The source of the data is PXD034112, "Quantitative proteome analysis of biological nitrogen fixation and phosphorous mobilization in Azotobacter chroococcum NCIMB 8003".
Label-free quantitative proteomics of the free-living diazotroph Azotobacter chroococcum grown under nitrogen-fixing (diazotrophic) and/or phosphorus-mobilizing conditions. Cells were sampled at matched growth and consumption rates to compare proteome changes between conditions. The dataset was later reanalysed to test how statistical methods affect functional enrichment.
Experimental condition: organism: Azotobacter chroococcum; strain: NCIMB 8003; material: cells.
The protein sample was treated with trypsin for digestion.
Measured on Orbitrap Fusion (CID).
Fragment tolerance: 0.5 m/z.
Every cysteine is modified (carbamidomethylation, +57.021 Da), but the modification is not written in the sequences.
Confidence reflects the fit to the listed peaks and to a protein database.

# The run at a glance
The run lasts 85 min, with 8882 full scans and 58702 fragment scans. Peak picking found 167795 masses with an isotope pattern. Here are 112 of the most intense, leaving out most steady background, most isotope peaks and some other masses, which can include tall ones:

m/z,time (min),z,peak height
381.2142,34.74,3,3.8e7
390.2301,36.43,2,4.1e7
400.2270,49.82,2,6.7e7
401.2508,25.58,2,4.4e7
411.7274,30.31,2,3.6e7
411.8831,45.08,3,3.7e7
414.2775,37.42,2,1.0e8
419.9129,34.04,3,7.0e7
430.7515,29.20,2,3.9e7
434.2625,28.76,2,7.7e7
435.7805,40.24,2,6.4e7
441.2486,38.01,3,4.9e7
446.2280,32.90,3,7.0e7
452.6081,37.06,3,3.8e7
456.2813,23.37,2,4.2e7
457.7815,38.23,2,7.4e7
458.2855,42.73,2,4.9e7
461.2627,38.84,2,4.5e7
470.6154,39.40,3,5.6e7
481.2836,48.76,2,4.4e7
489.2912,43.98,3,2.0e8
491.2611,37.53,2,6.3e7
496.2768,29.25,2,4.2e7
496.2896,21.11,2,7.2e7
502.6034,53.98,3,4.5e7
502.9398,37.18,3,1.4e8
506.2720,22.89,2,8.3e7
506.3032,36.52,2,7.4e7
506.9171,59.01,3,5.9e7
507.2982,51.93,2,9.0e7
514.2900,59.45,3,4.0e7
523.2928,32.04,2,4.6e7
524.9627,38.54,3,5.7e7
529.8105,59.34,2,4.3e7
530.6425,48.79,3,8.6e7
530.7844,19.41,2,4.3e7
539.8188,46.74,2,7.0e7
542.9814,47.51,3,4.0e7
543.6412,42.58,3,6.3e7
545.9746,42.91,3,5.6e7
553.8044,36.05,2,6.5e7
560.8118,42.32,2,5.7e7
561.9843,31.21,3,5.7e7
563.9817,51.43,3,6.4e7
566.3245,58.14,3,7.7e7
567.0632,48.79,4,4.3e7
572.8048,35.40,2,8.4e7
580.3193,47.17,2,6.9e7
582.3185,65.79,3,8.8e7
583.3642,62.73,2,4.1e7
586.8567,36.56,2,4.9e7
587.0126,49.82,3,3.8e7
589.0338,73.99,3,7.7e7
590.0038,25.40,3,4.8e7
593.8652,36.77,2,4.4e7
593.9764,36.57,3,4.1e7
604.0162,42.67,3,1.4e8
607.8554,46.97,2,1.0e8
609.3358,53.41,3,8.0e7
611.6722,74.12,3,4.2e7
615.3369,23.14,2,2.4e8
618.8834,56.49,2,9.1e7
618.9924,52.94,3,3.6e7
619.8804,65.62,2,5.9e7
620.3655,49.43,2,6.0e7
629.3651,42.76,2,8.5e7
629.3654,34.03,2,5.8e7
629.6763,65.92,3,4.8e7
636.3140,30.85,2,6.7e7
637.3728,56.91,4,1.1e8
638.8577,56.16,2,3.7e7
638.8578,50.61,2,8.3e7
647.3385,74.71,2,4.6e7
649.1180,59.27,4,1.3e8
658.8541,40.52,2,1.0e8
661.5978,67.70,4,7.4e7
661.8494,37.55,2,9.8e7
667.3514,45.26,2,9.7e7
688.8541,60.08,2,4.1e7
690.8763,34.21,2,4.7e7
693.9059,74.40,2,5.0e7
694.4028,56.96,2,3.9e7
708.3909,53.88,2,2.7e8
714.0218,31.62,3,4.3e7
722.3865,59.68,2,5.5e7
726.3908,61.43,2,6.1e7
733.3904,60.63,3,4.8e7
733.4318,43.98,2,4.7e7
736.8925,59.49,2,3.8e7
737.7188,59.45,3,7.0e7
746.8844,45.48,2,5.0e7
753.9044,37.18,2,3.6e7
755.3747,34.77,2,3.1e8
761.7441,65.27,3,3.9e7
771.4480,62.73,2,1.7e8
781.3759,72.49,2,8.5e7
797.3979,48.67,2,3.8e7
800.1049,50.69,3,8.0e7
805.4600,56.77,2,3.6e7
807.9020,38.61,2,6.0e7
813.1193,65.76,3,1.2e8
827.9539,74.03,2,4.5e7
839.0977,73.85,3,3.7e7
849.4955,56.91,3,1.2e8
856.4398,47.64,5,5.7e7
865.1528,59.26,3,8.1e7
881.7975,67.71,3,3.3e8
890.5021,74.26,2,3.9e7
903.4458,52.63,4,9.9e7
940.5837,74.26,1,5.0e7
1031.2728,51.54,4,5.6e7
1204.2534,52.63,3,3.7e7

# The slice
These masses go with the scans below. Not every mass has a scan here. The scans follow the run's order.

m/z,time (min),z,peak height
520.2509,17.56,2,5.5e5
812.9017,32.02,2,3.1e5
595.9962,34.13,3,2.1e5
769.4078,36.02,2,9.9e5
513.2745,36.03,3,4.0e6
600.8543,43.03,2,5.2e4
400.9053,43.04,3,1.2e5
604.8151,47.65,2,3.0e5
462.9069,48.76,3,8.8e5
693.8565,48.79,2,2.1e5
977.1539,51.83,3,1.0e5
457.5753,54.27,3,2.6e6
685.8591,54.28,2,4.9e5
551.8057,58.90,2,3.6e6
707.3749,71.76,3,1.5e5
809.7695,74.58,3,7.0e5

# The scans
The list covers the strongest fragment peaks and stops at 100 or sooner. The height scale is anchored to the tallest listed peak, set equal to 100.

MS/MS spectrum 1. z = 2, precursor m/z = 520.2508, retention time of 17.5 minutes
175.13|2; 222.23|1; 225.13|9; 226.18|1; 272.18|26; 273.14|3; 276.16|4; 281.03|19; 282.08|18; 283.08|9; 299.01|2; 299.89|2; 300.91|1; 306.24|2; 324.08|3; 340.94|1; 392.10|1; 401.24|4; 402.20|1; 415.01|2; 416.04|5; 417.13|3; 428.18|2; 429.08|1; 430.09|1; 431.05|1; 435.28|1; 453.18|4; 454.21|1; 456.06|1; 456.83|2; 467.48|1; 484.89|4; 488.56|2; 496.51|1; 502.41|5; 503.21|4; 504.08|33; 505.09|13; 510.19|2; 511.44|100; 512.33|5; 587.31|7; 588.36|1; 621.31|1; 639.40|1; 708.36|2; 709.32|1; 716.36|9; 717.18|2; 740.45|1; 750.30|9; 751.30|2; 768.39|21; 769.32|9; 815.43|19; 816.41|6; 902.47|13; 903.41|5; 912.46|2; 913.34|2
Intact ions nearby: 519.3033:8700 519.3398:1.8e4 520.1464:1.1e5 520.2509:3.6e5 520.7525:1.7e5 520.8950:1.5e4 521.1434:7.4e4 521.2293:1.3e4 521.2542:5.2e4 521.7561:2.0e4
Peptide call: HSVEGEEPR
Confidence in the match: almost certain
Other possibilities: n/a
Peak assignments: 225.13 b2 | 272.18 y2 | 324.08 b3 | 401.24 y3 | 402.20 y3 isotope | 453.18 b4 | 454.21 b4 isotope | 510.19 b5 | 511.44 parent-H2O^2+ | 587.31 y5 | 588.36 y5 isotope | 716.36 y6 | 717.18 y6 isotope | 750.30 b7-H2O | 751.30 b7-H2O isotope | 768.39 b7 | 769.32 b7 isotope | 815.43 y7 | 816.41 y7 isotope | 902.47 y8 | 903.41 y8 isotope

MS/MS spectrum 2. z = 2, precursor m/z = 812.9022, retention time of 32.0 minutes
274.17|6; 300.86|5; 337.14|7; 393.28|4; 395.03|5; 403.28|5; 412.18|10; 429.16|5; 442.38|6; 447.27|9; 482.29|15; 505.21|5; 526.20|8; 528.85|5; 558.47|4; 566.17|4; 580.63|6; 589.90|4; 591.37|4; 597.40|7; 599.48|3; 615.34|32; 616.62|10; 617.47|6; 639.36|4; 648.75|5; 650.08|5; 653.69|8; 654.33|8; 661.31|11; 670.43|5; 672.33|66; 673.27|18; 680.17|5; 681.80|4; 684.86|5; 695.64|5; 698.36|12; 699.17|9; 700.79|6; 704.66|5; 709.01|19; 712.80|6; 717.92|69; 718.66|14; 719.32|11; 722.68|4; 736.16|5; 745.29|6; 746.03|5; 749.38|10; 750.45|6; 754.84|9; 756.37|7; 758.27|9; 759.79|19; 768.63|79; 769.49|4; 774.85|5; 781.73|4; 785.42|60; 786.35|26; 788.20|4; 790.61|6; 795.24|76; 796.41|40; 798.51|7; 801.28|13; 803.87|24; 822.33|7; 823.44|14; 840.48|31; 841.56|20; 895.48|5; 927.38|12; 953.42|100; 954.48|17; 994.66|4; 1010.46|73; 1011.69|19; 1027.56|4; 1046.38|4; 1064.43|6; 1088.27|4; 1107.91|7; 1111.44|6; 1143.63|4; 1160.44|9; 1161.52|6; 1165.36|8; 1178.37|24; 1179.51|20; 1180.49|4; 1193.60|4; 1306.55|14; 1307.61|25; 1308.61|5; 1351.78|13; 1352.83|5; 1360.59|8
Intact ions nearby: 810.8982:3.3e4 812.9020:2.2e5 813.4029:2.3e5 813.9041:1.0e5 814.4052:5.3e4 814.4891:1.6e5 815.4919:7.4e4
Peptide call: LCSVTHSPAGPAQQTA
Confidence in the match: almost certain
Other possibilities: n/a
Peak assignments: 274.17 b2 | 429.16 y4-H2O | 447.27 y4 | 615.34 y6 | 654.33 y7-H2O | 670.43 a6 | 672.33 y7 | 673.27 y7 isotope | 680.17 b6-H2O | 698.36 b6 | 717.92 b14^2+ | 768.63 b15^2+ | 785.42 b7 | 786.35 b7 isotope | 803.87 parent-H2O^2+ | 822.33 y9-H2O | 823.44 y9-NH3 | 840.48 y9 | 841.56 y9 isotope | 927.38 y10 | 953.42 b9 | 954.48 b9 isotope | 1010.46 b10 | 1064.43 y11 | 1160.44 b12-H2O | 1161.52 b12-H2O isotope | 1165.36 y12 | 1178.37 b12 | 1179.51 b12 isotope | 1306.55 b13 | 1351.78 y14 | 1352.83 y14 isotope

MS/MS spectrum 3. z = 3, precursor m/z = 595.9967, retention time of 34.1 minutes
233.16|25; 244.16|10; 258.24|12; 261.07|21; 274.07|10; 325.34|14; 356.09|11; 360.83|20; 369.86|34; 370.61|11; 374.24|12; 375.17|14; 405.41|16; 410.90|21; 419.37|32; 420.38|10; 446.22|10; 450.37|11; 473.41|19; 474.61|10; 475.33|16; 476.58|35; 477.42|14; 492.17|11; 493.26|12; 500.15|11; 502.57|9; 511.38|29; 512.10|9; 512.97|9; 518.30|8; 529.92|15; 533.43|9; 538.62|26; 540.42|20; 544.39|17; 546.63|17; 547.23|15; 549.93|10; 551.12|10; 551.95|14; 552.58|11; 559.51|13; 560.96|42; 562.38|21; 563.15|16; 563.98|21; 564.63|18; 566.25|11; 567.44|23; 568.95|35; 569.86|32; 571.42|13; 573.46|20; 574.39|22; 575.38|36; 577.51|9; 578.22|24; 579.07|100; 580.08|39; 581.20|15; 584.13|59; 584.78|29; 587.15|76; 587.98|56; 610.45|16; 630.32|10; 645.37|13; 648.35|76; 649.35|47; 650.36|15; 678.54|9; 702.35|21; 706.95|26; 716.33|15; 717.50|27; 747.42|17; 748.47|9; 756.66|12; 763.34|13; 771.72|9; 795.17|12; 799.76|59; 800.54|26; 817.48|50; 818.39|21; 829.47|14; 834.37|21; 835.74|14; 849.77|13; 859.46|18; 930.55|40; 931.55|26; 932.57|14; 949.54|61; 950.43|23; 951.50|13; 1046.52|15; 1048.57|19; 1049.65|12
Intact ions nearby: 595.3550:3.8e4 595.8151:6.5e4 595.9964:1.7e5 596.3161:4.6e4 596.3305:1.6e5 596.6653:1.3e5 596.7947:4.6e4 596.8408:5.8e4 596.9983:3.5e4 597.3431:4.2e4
Peptide call: STGKVHQVDSVGVFTPK
Confidence in the match: almost certain
Other possibilities: n/a
Peak assignments: 244.16 y2 | 369.86 b7^2+ | 374.24 b4 | 419.37 b8^2+ | 473.41 b5 | 475.33 y9^2+ or y4-NH3 | 476.58 b9^2+ | 492.17 y4 | 610.45 b6 | 648.35 y6 | 706.95 y13^2+ | 747.42 y7 | 748.47 y7 isotope | 799.76 y15^2+ | 834.37 y8 | 949.54 y9 | 950.43 y9 isotope | 1048.57 y10 | 1049.65 y10 isotope

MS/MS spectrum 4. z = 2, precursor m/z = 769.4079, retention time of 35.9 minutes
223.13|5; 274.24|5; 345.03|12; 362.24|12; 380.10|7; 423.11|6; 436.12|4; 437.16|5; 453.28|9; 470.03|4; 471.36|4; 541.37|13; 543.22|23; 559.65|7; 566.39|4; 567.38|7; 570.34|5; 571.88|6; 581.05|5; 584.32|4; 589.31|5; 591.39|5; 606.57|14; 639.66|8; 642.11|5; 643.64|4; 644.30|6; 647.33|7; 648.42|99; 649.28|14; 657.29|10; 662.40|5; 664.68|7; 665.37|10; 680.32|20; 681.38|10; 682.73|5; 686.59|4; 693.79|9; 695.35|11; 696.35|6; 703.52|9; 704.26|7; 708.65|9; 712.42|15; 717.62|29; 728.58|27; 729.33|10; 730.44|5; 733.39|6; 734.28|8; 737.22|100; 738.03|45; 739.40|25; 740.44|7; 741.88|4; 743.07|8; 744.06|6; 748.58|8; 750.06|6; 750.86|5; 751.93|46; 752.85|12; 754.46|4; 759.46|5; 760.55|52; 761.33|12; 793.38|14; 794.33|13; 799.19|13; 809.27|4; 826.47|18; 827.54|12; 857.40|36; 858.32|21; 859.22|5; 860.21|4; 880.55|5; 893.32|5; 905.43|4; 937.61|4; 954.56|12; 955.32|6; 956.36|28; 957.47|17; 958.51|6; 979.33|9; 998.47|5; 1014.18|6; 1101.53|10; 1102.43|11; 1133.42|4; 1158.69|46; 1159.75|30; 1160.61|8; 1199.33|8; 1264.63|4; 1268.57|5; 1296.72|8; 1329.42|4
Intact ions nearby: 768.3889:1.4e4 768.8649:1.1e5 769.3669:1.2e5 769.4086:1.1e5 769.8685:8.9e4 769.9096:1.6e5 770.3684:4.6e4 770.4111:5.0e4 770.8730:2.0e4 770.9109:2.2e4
Peptide call: NQHGFQSPTGPLVR
Confidence in the match: about even
Other possibilities: NQHGFQSPTGPIVR, about even
These differ only by I and L, which have the same mass.
Peak assignments (first sequence): 274.24 y2 | 362.24 b3-H2O | 380.10 b3 | 437.16 b4 | 541.37 y5 | 566.39 b5-H2O | 584.32 b5 | 648.42 y12^2+ | 695.35 b6-NH3 | 696.35 b6-NH3 isotope | 712.42 b6 or y13^2+ | 739.40 y7 | 740.44 y7 isotope | 760.55 parent-H2O^2+ | 799.19 b7 | 826.47 y8 | 827.54 y8 isotope | 937.61 y9-NH3 | 954.56 y9 | 979.33 b9-H2O | 1101.53 y10 | 1133.42 b11-H2O | 1158.69 y11 | 1159.75 y11 isotope | 1264.63 b12

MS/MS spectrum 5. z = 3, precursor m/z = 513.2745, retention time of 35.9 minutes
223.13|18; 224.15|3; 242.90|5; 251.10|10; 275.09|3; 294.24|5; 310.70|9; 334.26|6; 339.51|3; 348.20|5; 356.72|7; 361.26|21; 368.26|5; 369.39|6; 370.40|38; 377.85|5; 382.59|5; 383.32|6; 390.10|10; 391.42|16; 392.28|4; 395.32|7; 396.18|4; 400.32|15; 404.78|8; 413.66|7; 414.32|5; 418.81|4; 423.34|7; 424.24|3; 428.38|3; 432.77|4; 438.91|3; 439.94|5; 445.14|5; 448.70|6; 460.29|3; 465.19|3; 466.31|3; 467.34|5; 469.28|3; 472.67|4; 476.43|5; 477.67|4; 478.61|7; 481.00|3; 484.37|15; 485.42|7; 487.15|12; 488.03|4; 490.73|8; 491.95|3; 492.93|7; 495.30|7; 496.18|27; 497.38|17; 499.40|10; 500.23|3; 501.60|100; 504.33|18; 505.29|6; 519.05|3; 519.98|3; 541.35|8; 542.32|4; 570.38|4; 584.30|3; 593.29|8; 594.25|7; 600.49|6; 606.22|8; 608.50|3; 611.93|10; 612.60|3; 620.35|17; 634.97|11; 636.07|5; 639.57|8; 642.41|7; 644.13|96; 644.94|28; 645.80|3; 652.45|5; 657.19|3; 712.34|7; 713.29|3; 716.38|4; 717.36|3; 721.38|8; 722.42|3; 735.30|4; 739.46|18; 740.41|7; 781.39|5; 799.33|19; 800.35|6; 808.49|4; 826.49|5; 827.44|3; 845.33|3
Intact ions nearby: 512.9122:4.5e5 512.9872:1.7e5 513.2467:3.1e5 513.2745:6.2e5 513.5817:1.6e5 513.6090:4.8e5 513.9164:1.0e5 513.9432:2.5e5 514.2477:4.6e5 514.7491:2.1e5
Peptide call: NQHGFQSPTGPLVR
Confidence in the match: about even
Other possibilities: NQHGFQSPTGPIVR, about even
These differ only by I and L, which have the same mass.
Peak assignments (first sequence): 361.26 y7-H2O^2+ | 370.40 y7^2+ | 391.42 b7-H2O^2+ | 400.32 b7^2+ | 404.78 y8-H2O^2+ | 484.37 y4 | 485.42 y4 isotope | 499.40 b9^2+ | 541.35 y5 | 542.32 y5 isotope | 584.30 b5 | 639.57 y12-H2O^2+ | 642.41 y6 | 739.46 y7 | 740.41 y7 isotope | 799.33 b7 | 800.35 b7 isotope | 826.49 y8 | 827.44 y8 isotope

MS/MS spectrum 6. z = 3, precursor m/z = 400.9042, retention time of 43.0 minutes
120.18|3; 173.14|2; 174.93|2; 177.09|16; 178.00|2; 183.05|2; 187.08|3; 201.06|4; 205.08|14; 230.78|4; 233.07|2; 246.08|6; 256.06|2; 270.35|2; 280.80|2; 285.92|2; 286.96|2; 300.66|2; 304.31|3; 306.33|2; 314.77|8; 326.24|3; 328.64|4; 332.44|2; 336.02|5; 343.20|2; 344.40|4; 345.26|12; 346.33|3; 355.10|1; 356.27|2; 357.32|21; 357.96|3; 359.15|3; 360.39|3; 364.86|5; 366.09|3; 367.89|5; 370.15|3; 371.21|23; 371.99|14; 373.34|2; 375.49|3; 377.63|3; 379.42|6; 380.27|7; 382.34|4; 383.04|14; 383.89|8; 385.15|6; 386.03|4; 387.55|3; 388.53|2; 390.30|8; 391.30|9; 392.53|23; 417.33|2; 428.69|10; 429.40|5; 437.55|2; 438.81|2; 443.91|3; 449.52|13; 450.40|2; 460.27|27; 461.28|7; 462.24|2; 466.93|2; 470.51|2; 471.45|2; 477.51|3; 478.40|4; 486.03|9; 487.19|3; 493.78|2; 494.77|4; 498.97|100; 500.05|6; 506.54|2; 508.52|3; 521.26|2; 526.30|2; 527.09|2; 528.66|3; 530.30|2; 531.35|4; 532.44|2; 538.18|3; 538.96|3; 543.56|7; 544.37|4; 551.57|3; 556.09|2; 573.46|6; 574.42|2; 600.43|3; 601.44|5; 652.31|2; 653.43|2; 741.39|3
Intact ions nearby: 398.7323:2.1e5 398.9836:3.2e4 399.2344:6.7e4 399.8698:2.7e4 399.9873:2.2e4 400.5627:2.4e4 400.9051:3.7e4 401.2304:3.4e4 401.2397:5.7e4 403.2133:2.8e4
Peptide call: GFVRAPLN(+0.98)VAR
Confidence in the match: almost certain
Other possibilities: n/a
Peak assignments: 120.18 Imm-F | 177.09 a2 | 187.08 b2-H2O | 205.08 b2 | 246.08 y2 | 345.26 y3 | 371.21 y7^2+ or b7^2+ | 428.69 b8^2+ | 449.52 y8^2+ | 460.27 y4 or b4 | 498.97 y9^2+ | 531.35 b5 | 532.44 b5 isotope

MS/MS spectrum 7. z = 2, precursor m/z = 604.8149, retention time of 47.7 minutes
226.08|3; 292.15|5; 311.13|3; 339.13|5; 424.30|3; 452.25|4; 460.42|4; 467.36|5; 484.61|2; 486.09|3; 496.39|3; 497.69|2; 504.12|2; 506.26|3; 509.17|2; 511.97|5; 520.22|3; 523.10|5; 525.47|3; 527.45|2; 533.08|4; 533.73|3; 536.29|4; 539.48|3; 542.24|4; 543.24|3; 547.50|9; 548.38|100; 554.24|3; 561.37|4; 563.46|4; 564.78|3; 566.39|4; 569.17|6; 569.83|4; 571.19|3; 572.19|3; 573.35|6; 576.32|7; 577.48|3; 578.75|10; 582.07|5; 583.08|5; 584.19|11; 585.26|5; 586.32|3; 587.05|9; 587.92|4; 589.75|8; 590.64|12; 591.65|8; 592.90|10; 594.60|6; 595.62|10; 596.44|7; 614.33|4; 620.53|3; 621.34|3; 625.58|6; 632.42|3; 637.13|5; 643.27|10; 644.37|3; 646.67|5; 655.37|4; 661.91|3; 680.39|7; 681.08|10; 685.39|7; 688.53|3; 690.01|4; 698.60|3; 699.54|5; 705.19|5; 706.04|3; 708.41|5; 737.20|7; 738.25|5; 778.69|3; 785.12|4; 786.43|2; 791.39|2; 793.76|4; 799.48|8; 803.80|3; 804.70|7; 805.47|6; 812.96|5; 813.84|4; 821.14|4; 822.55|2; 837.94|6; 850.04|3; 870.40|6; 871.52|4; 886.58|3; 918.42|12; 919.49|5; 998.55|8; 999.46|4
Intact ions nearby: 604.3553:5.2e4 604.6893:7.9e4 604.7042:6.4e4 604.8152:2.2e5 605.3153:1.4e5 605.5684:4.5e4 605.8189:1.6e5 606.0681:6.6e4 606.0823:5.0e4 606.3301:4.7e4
Peptide call: LPGAANAFYER
Confidence in the match: almost certain
Other possibilities: n/a
Peak assignments: 467.36 y3 | 548.38 y10^2+ | 614.33 y4 | 685.39 y5 | 799.48 y6 | 998.55 y9 | 999.46 y9 isotope

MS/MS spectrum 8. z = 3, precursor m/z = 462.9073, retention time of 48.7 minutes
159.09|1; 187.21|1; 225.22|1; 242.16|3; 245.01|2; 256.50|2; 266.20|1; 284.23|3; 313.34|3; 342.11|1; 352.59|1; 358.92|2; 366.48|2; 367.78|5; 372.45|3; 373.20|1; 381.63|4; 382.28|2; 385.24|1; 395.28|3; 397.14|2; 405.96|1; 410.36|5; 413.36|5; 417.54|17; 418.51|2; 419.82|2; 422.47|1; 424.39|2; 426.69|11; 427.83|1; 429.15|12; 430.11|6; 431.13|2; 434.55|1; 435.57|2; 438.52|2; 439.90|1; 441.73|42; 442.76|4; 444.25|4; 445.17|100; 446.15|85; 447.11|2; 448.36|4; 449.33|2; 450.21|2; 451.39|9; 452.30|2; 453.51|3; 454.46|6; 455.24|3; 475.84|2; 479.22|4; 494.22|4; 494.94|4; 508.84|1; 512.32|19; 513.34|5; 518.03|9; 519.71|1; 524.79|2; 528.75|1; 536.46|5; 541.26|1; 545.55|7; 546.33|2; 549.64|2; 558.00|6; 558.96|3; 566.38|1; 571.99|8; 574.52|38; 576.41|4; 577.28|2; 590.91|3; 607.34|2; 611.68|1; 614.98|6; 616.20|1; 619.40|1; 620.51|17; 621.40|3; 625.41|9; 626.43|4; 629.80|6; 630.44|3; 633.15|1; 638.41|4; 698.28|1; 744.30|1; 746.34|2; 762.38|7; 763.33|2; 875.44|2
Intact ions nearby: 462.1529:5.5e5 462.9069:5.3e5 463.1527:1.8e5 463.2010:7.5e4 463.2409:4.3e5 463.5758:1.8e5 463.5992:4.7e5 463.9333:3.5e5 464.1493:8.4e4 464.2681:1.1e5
Peptide call: M(+15.99)PAYPWLVEHK
Confidence in the match: almost certain
Other possibilities: n/a
Peak assignments: 284.23 y2 | 313.34 y5^2+ | 395.28 y3-H2O | 413.36 y3 | 429.15 b7-H2O^2+ | 479.22 b4 | 512.32 y4 | 513.34 y4 isotope | 536.46 y8^2+ | 571.99 y9^2+ | 576.41 b5 | 577.28 b5 isotope | 620.51 y10^2+ | 625.41 y5 | 626.43 y5 isotope | 762.38 b6 | 763.33 b6 isotope | 875.44 b7

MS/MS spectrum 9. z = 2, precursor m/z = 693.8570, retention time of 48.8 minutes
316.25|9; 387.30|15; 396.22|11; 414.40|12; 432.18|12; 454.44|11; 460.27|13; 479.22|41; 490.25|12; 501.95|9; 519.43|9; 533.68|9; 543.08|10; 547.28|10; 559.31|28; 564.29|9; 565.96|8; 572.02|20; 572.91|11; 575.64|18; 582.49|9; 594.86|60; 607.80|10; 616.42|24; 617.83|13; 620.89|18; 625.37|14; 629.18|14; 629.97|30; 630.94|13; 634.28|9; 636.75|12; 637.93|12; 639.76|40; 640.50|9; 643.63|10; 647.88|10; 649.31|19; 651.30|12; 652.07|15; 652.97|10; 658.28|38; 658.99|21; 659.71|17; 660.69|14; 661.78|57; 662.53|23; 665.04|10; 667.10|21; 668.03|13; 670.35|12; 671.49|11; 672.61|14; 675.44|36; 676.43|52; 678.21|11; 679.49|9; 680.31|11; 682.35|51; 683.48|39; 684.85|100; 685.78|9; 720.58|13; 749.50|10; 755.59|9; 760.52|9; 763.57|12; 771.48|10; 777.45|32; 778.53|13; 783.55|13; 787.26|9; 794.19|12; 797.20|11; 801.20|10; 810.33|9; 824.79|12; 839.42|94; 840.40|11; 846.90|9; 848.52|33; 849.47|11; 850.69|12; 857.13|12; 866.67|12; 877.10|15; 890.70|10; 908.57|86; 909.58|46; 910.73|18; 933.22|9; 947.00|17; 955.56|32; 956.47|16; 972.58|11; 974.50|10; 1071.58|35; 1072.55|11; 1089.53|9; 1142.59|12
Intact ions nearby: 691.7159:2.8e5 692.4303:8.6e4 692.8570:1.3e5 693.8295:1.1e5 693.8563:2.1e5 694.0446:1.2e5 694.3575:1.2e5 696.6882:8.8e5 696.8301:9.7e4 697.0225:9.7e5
Peptide call: M(+15.99)PAYPWLVEHK
Confidence in the match: highly likely
Other possibilities: n/a
Peak assignments: 316.25 b3 | 479.22 b4 | 625.37 y5 | 684.85 parent-H2O^2+ | 908.57 y7 | 909.58 y7 isotope | 974.50 b8 | 1071.58 y8 | 1072.55 y8 isotope | 1142.59 y9

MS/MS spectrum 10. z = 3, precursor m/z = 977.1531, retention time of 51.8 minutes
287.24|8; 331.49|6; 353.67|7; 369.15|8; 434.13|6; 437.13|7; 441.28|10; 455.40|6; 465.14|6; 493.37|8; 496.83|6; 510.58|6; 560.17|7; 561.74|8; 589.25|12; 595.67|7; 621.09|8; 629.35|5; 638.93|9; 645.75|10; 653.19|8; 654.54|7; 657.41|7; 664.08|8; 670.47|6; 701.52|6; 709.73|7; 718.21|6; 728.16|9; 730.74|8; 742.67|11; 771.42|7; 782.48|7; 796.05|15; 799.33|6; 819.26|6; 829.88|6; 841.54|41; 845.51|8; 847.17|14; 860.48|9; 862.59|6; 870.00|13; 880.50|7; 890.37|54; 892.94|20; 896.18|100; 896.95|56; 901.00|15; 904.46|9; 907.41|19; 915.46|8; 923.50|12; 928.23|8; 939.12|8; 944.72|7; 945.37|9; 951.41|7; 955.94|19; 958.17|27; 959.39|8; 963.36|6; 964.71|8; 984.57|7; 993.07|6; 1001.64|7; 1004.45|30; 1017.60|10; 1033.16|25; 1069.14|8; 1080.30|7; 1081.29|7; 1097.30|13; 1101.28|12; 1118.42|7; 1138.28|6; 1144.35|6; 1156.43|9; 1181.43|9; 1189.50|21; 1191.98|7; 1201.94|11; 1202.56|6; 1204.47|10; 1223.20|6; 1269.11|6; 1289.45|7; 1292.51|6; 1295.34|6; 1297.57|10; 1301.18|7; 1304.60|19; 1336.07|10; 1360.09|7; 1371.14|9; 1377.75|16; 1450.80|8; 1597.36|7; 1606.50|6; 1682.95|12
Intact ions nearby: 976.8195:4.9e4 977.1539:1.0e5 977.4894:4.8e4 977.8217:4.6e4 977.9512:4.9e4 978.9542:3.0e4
Peptide call: no reliable match

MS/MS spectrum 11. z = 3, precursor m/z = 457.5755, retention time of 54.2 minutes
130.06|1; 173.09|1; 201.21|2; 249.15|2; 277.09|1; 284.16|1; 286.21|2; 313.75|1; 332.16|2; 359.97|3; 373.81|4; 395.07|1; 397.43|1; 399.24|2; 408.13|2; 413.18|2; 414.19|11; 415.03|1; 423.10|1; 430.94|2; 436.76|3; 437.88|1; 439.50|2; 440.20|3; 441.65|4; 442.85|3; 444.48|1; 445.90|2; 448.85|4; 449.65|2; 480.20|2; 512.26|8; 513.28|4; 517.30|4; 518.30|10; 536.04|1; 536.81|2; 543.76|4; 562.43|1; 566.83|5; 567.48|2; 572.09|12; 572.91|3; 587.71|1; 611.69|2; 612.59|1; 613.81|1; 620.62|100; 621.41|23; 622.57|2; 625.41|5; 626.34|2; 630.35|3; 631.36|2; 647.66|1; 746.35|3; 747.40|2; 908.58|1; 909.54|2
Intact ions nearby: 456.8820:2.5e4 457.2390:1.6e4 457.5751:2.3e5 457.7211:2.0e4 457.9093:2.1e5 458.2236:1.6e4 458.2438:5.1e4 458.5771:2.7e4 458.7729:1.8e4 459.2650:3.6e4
Against scan 8, this peptide measures about 16.00 Da lighter. Shared peaks include scan 8's y4, y5, y9^2+ and y10^2+. Shifted by that mass: scan 8's b6 to 746.35.
Peptide call: MPAYPWLVEHK
Confidence in the match: almost certain
Other possibilities: n/a
Peak assignments: 373.81 b6^2+ | 414.19 y10^3+ | 445.90 y7-H2O^2+ | 512.26 y4 | 513.28 y4 isotope | 572.09 y9^2+ | 620.62 y10^2+ | 625.41 y5 | 626.34 y5 isotope | 746.35 b6

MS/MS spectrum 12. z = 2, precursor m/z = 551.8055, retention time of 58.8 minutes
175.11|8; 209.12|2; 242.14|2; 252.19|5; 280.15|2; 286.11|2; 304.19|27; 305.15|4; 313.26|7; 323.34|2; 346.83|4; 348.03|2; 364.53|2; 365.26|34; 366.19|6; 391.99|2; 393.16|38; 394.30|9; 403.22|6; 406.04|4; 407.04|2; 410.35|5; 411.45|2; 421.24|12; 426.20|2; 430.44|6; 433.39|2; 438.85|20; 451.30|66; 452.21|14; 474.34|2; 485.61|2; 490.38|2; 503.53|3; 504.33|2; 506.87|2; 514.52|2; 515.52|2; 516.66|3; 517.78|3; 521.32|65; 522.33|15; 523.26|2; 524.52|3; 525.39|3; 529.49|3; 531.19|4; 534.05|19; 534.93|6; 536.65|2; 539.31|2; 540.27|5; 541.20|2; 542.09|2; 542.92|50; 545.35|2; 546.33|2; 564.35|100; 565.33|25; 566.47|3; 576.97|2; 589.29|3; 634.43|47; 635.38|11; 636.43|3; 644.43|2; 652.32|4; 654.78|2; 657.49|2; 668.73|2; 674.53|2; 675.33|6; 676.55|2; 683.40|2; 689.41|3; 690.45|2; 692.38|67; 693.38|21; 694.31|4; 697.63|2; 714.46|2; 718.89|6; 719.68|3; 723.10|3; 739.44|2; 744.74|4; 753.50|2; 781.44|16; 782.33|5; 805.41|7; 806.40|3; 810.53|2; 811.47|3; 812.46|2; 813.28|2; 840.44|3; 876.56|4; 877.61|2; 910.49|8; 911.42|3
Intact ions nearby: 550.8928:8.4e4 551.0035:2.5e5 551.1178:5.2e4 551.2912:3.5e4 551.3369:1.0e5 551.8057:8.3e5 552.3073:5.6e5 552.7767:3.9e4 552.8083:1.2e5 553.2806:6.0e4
Peptide call: EPALQLFER
Confidence in the match: almost certain
Other possibilities: n/a
Peak assignments: 175.11 y1 | 209.12 b2-H2O | 280.15 b3-H2O | 304.19 y2 | 393.16 b4-H2O | 394.30 b4-H2O isotope | 438.85 y7^2+ | 451.30 y3 | 452.21 y3 isotope | 521.32 b5-H2O | 522.33 b5-H2O isotope | 539.31 b5 | 542.92 parent-H2O^2+ | 564.35 y4 | 565.33 y4 isotope | 634.43 b6-H2O | 652.32 b6 | 675.33 y5-NH3 | 692.38 y5 | 693.38 y5 isotope | 781.44 b7-H2O | 805.41 y6 | 806.40 y6 isotope | 876.56 y7 | 877.61 y7 isotope | 910.49 b8-H2O

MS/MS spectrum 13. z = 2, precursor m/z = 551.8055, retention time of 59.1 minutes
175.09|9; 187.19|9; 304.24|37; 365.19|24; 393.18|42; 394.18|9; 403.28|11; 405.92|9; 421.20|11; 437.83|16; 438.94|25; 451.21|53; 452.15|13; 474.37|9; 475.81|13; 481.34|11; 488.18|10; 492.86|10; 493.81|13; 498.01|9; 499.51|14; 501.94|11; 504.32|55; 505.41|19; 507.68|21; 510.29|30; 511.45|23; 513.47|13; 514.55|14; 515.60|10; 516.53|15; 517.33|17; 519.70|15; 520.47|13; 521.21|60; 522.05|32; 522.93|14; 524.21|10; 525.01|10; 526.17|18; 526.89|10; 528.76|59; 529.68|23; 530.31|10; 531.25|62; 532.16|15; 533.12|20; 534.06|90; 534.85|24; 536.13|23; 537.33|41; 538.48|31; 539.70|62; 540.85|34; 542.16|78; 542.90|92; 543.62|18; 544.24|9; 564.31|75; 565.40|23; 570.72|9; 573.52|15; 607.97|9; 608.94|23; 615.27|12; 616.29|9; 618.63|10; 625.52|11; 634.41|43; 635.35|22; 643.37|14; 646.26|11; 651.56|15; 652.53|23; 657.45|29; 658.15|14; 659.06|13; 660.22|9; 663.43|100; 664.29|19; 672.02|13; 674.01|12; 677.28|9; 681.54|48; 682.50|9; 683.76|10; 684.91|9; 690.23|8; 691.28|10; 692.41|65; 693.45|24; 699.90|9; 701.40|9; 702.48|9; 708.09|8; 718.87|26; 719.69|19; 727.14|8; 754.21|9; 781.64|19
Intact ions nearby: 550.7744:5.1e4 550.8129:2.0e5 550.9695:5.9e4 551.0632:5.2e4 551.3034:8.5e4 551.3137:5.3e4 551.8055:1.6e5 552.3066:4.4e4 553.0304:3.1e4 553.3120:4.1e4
Same precursor as scan 12 and at about the same time. The peaks in common include that scan's y1, y2, y3, y4 and y5.
Peptide call: EPALQLFER
Confidence in the match: almost certain
Other possibilities: n/a
Peak assignments: 175.09 y1 | 304.24 y2 | 451.21 y3 | 452.15 y3 isotope | 542.90 parent-H2O^2+ | 564.31 y4 | 565.40 y4 isotope | 634.41 b6-H2O | 692.41 y5 | 693.45 y5 isotope

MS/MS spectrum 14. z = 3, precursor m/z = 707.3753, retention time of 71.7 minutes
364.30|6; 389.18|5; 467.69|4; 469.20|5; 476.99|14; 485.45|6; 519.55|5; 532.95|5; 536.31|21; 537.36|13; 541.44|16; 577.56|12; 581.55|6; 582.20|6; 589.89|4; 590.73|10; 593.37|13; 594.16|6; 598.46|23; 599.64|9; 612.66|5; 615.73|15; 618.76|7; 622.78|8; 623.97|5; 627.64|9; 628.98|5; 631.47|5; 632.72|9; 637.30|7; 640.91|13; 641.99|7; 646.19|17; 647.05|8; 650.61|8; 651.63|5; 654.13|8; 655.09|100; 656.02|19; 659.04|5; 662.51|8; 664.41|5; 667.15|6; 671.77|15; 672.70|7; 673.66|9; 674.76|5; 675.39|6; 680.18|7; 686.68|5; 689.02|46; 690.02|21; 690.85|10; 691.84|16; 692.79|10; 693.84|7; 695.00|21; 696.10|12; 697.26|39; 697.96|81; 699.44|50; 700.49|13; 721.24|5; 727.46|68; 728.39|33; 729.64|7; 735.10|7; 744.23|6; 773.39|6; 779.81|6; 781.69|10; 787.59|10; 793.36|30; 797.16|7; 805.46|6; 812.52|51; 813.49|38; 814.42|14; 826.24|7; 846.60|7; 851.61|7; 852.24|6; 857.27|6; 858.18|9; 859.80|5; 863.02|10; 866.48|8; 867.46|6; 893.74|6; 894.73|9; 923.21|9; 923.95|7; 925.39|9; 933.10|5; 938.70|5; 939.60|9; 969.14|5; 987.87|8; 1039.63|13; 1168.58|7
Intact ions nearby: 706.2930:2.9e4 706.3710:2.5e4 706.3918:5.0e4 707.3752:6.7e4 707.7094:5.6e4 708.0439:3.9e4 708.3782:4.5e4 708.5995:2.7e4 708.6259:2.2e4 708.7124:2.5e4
Peptide call: SRWPAEPQENILYFIEK
Confidence in the match: almost certain
Other possibilities: n/a
Peak assignments: 389.18 y3 | 476.99 b8^2+ | 536.31 y4 | 541.44 b9^2+ | 598.46 b5 or b10^2+ | 655.09 b11^2+ | 697.26 y11^2+ | 699.44 y5 | 700.49 y5 isotope | 727.46 b6 | 728.39 b6 isotope | 793.36 b13^2+ | 812.52 y6 | 866.48 b14^2+ | 923.21 b15^2+ | 925.39 y7 | 987.87 b16^2+ | 1039.63 y8 | 1168.58 y9

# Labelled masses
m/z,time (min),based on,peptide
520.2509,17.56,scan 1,HSVEGEEPR
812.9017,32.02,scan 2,LCSVTHSPAGPAQQTA
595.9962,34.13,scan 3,STGKVHQVDSVGVFTPK
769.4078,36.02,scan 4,NQHGFQSPTGPLVR (I or L uncertain)
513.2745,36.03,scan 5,NQHGFQSPTGPLVR (I or L uncertain)
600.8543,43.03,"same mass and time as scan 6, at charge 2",GFVRAPLN(+0.98)VAR
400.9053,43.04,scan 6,GFVRAPLN(+0.98)VAR
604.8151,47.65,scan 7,LPGAANAFYER
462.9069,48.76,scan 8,M(+15.99)PAYPWLVEHK
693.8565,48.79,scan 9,M(+15.99)PAYPWLVEHK
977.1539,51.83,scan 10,unlabelled
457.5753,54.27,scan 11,MPAYPWLVEHK
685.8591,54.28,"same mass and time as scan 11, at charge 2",MPAYPWLVEHK
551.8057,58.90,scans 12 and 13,EPALQLFER
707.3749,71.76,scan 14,SRWPAEPQENILYFIEK
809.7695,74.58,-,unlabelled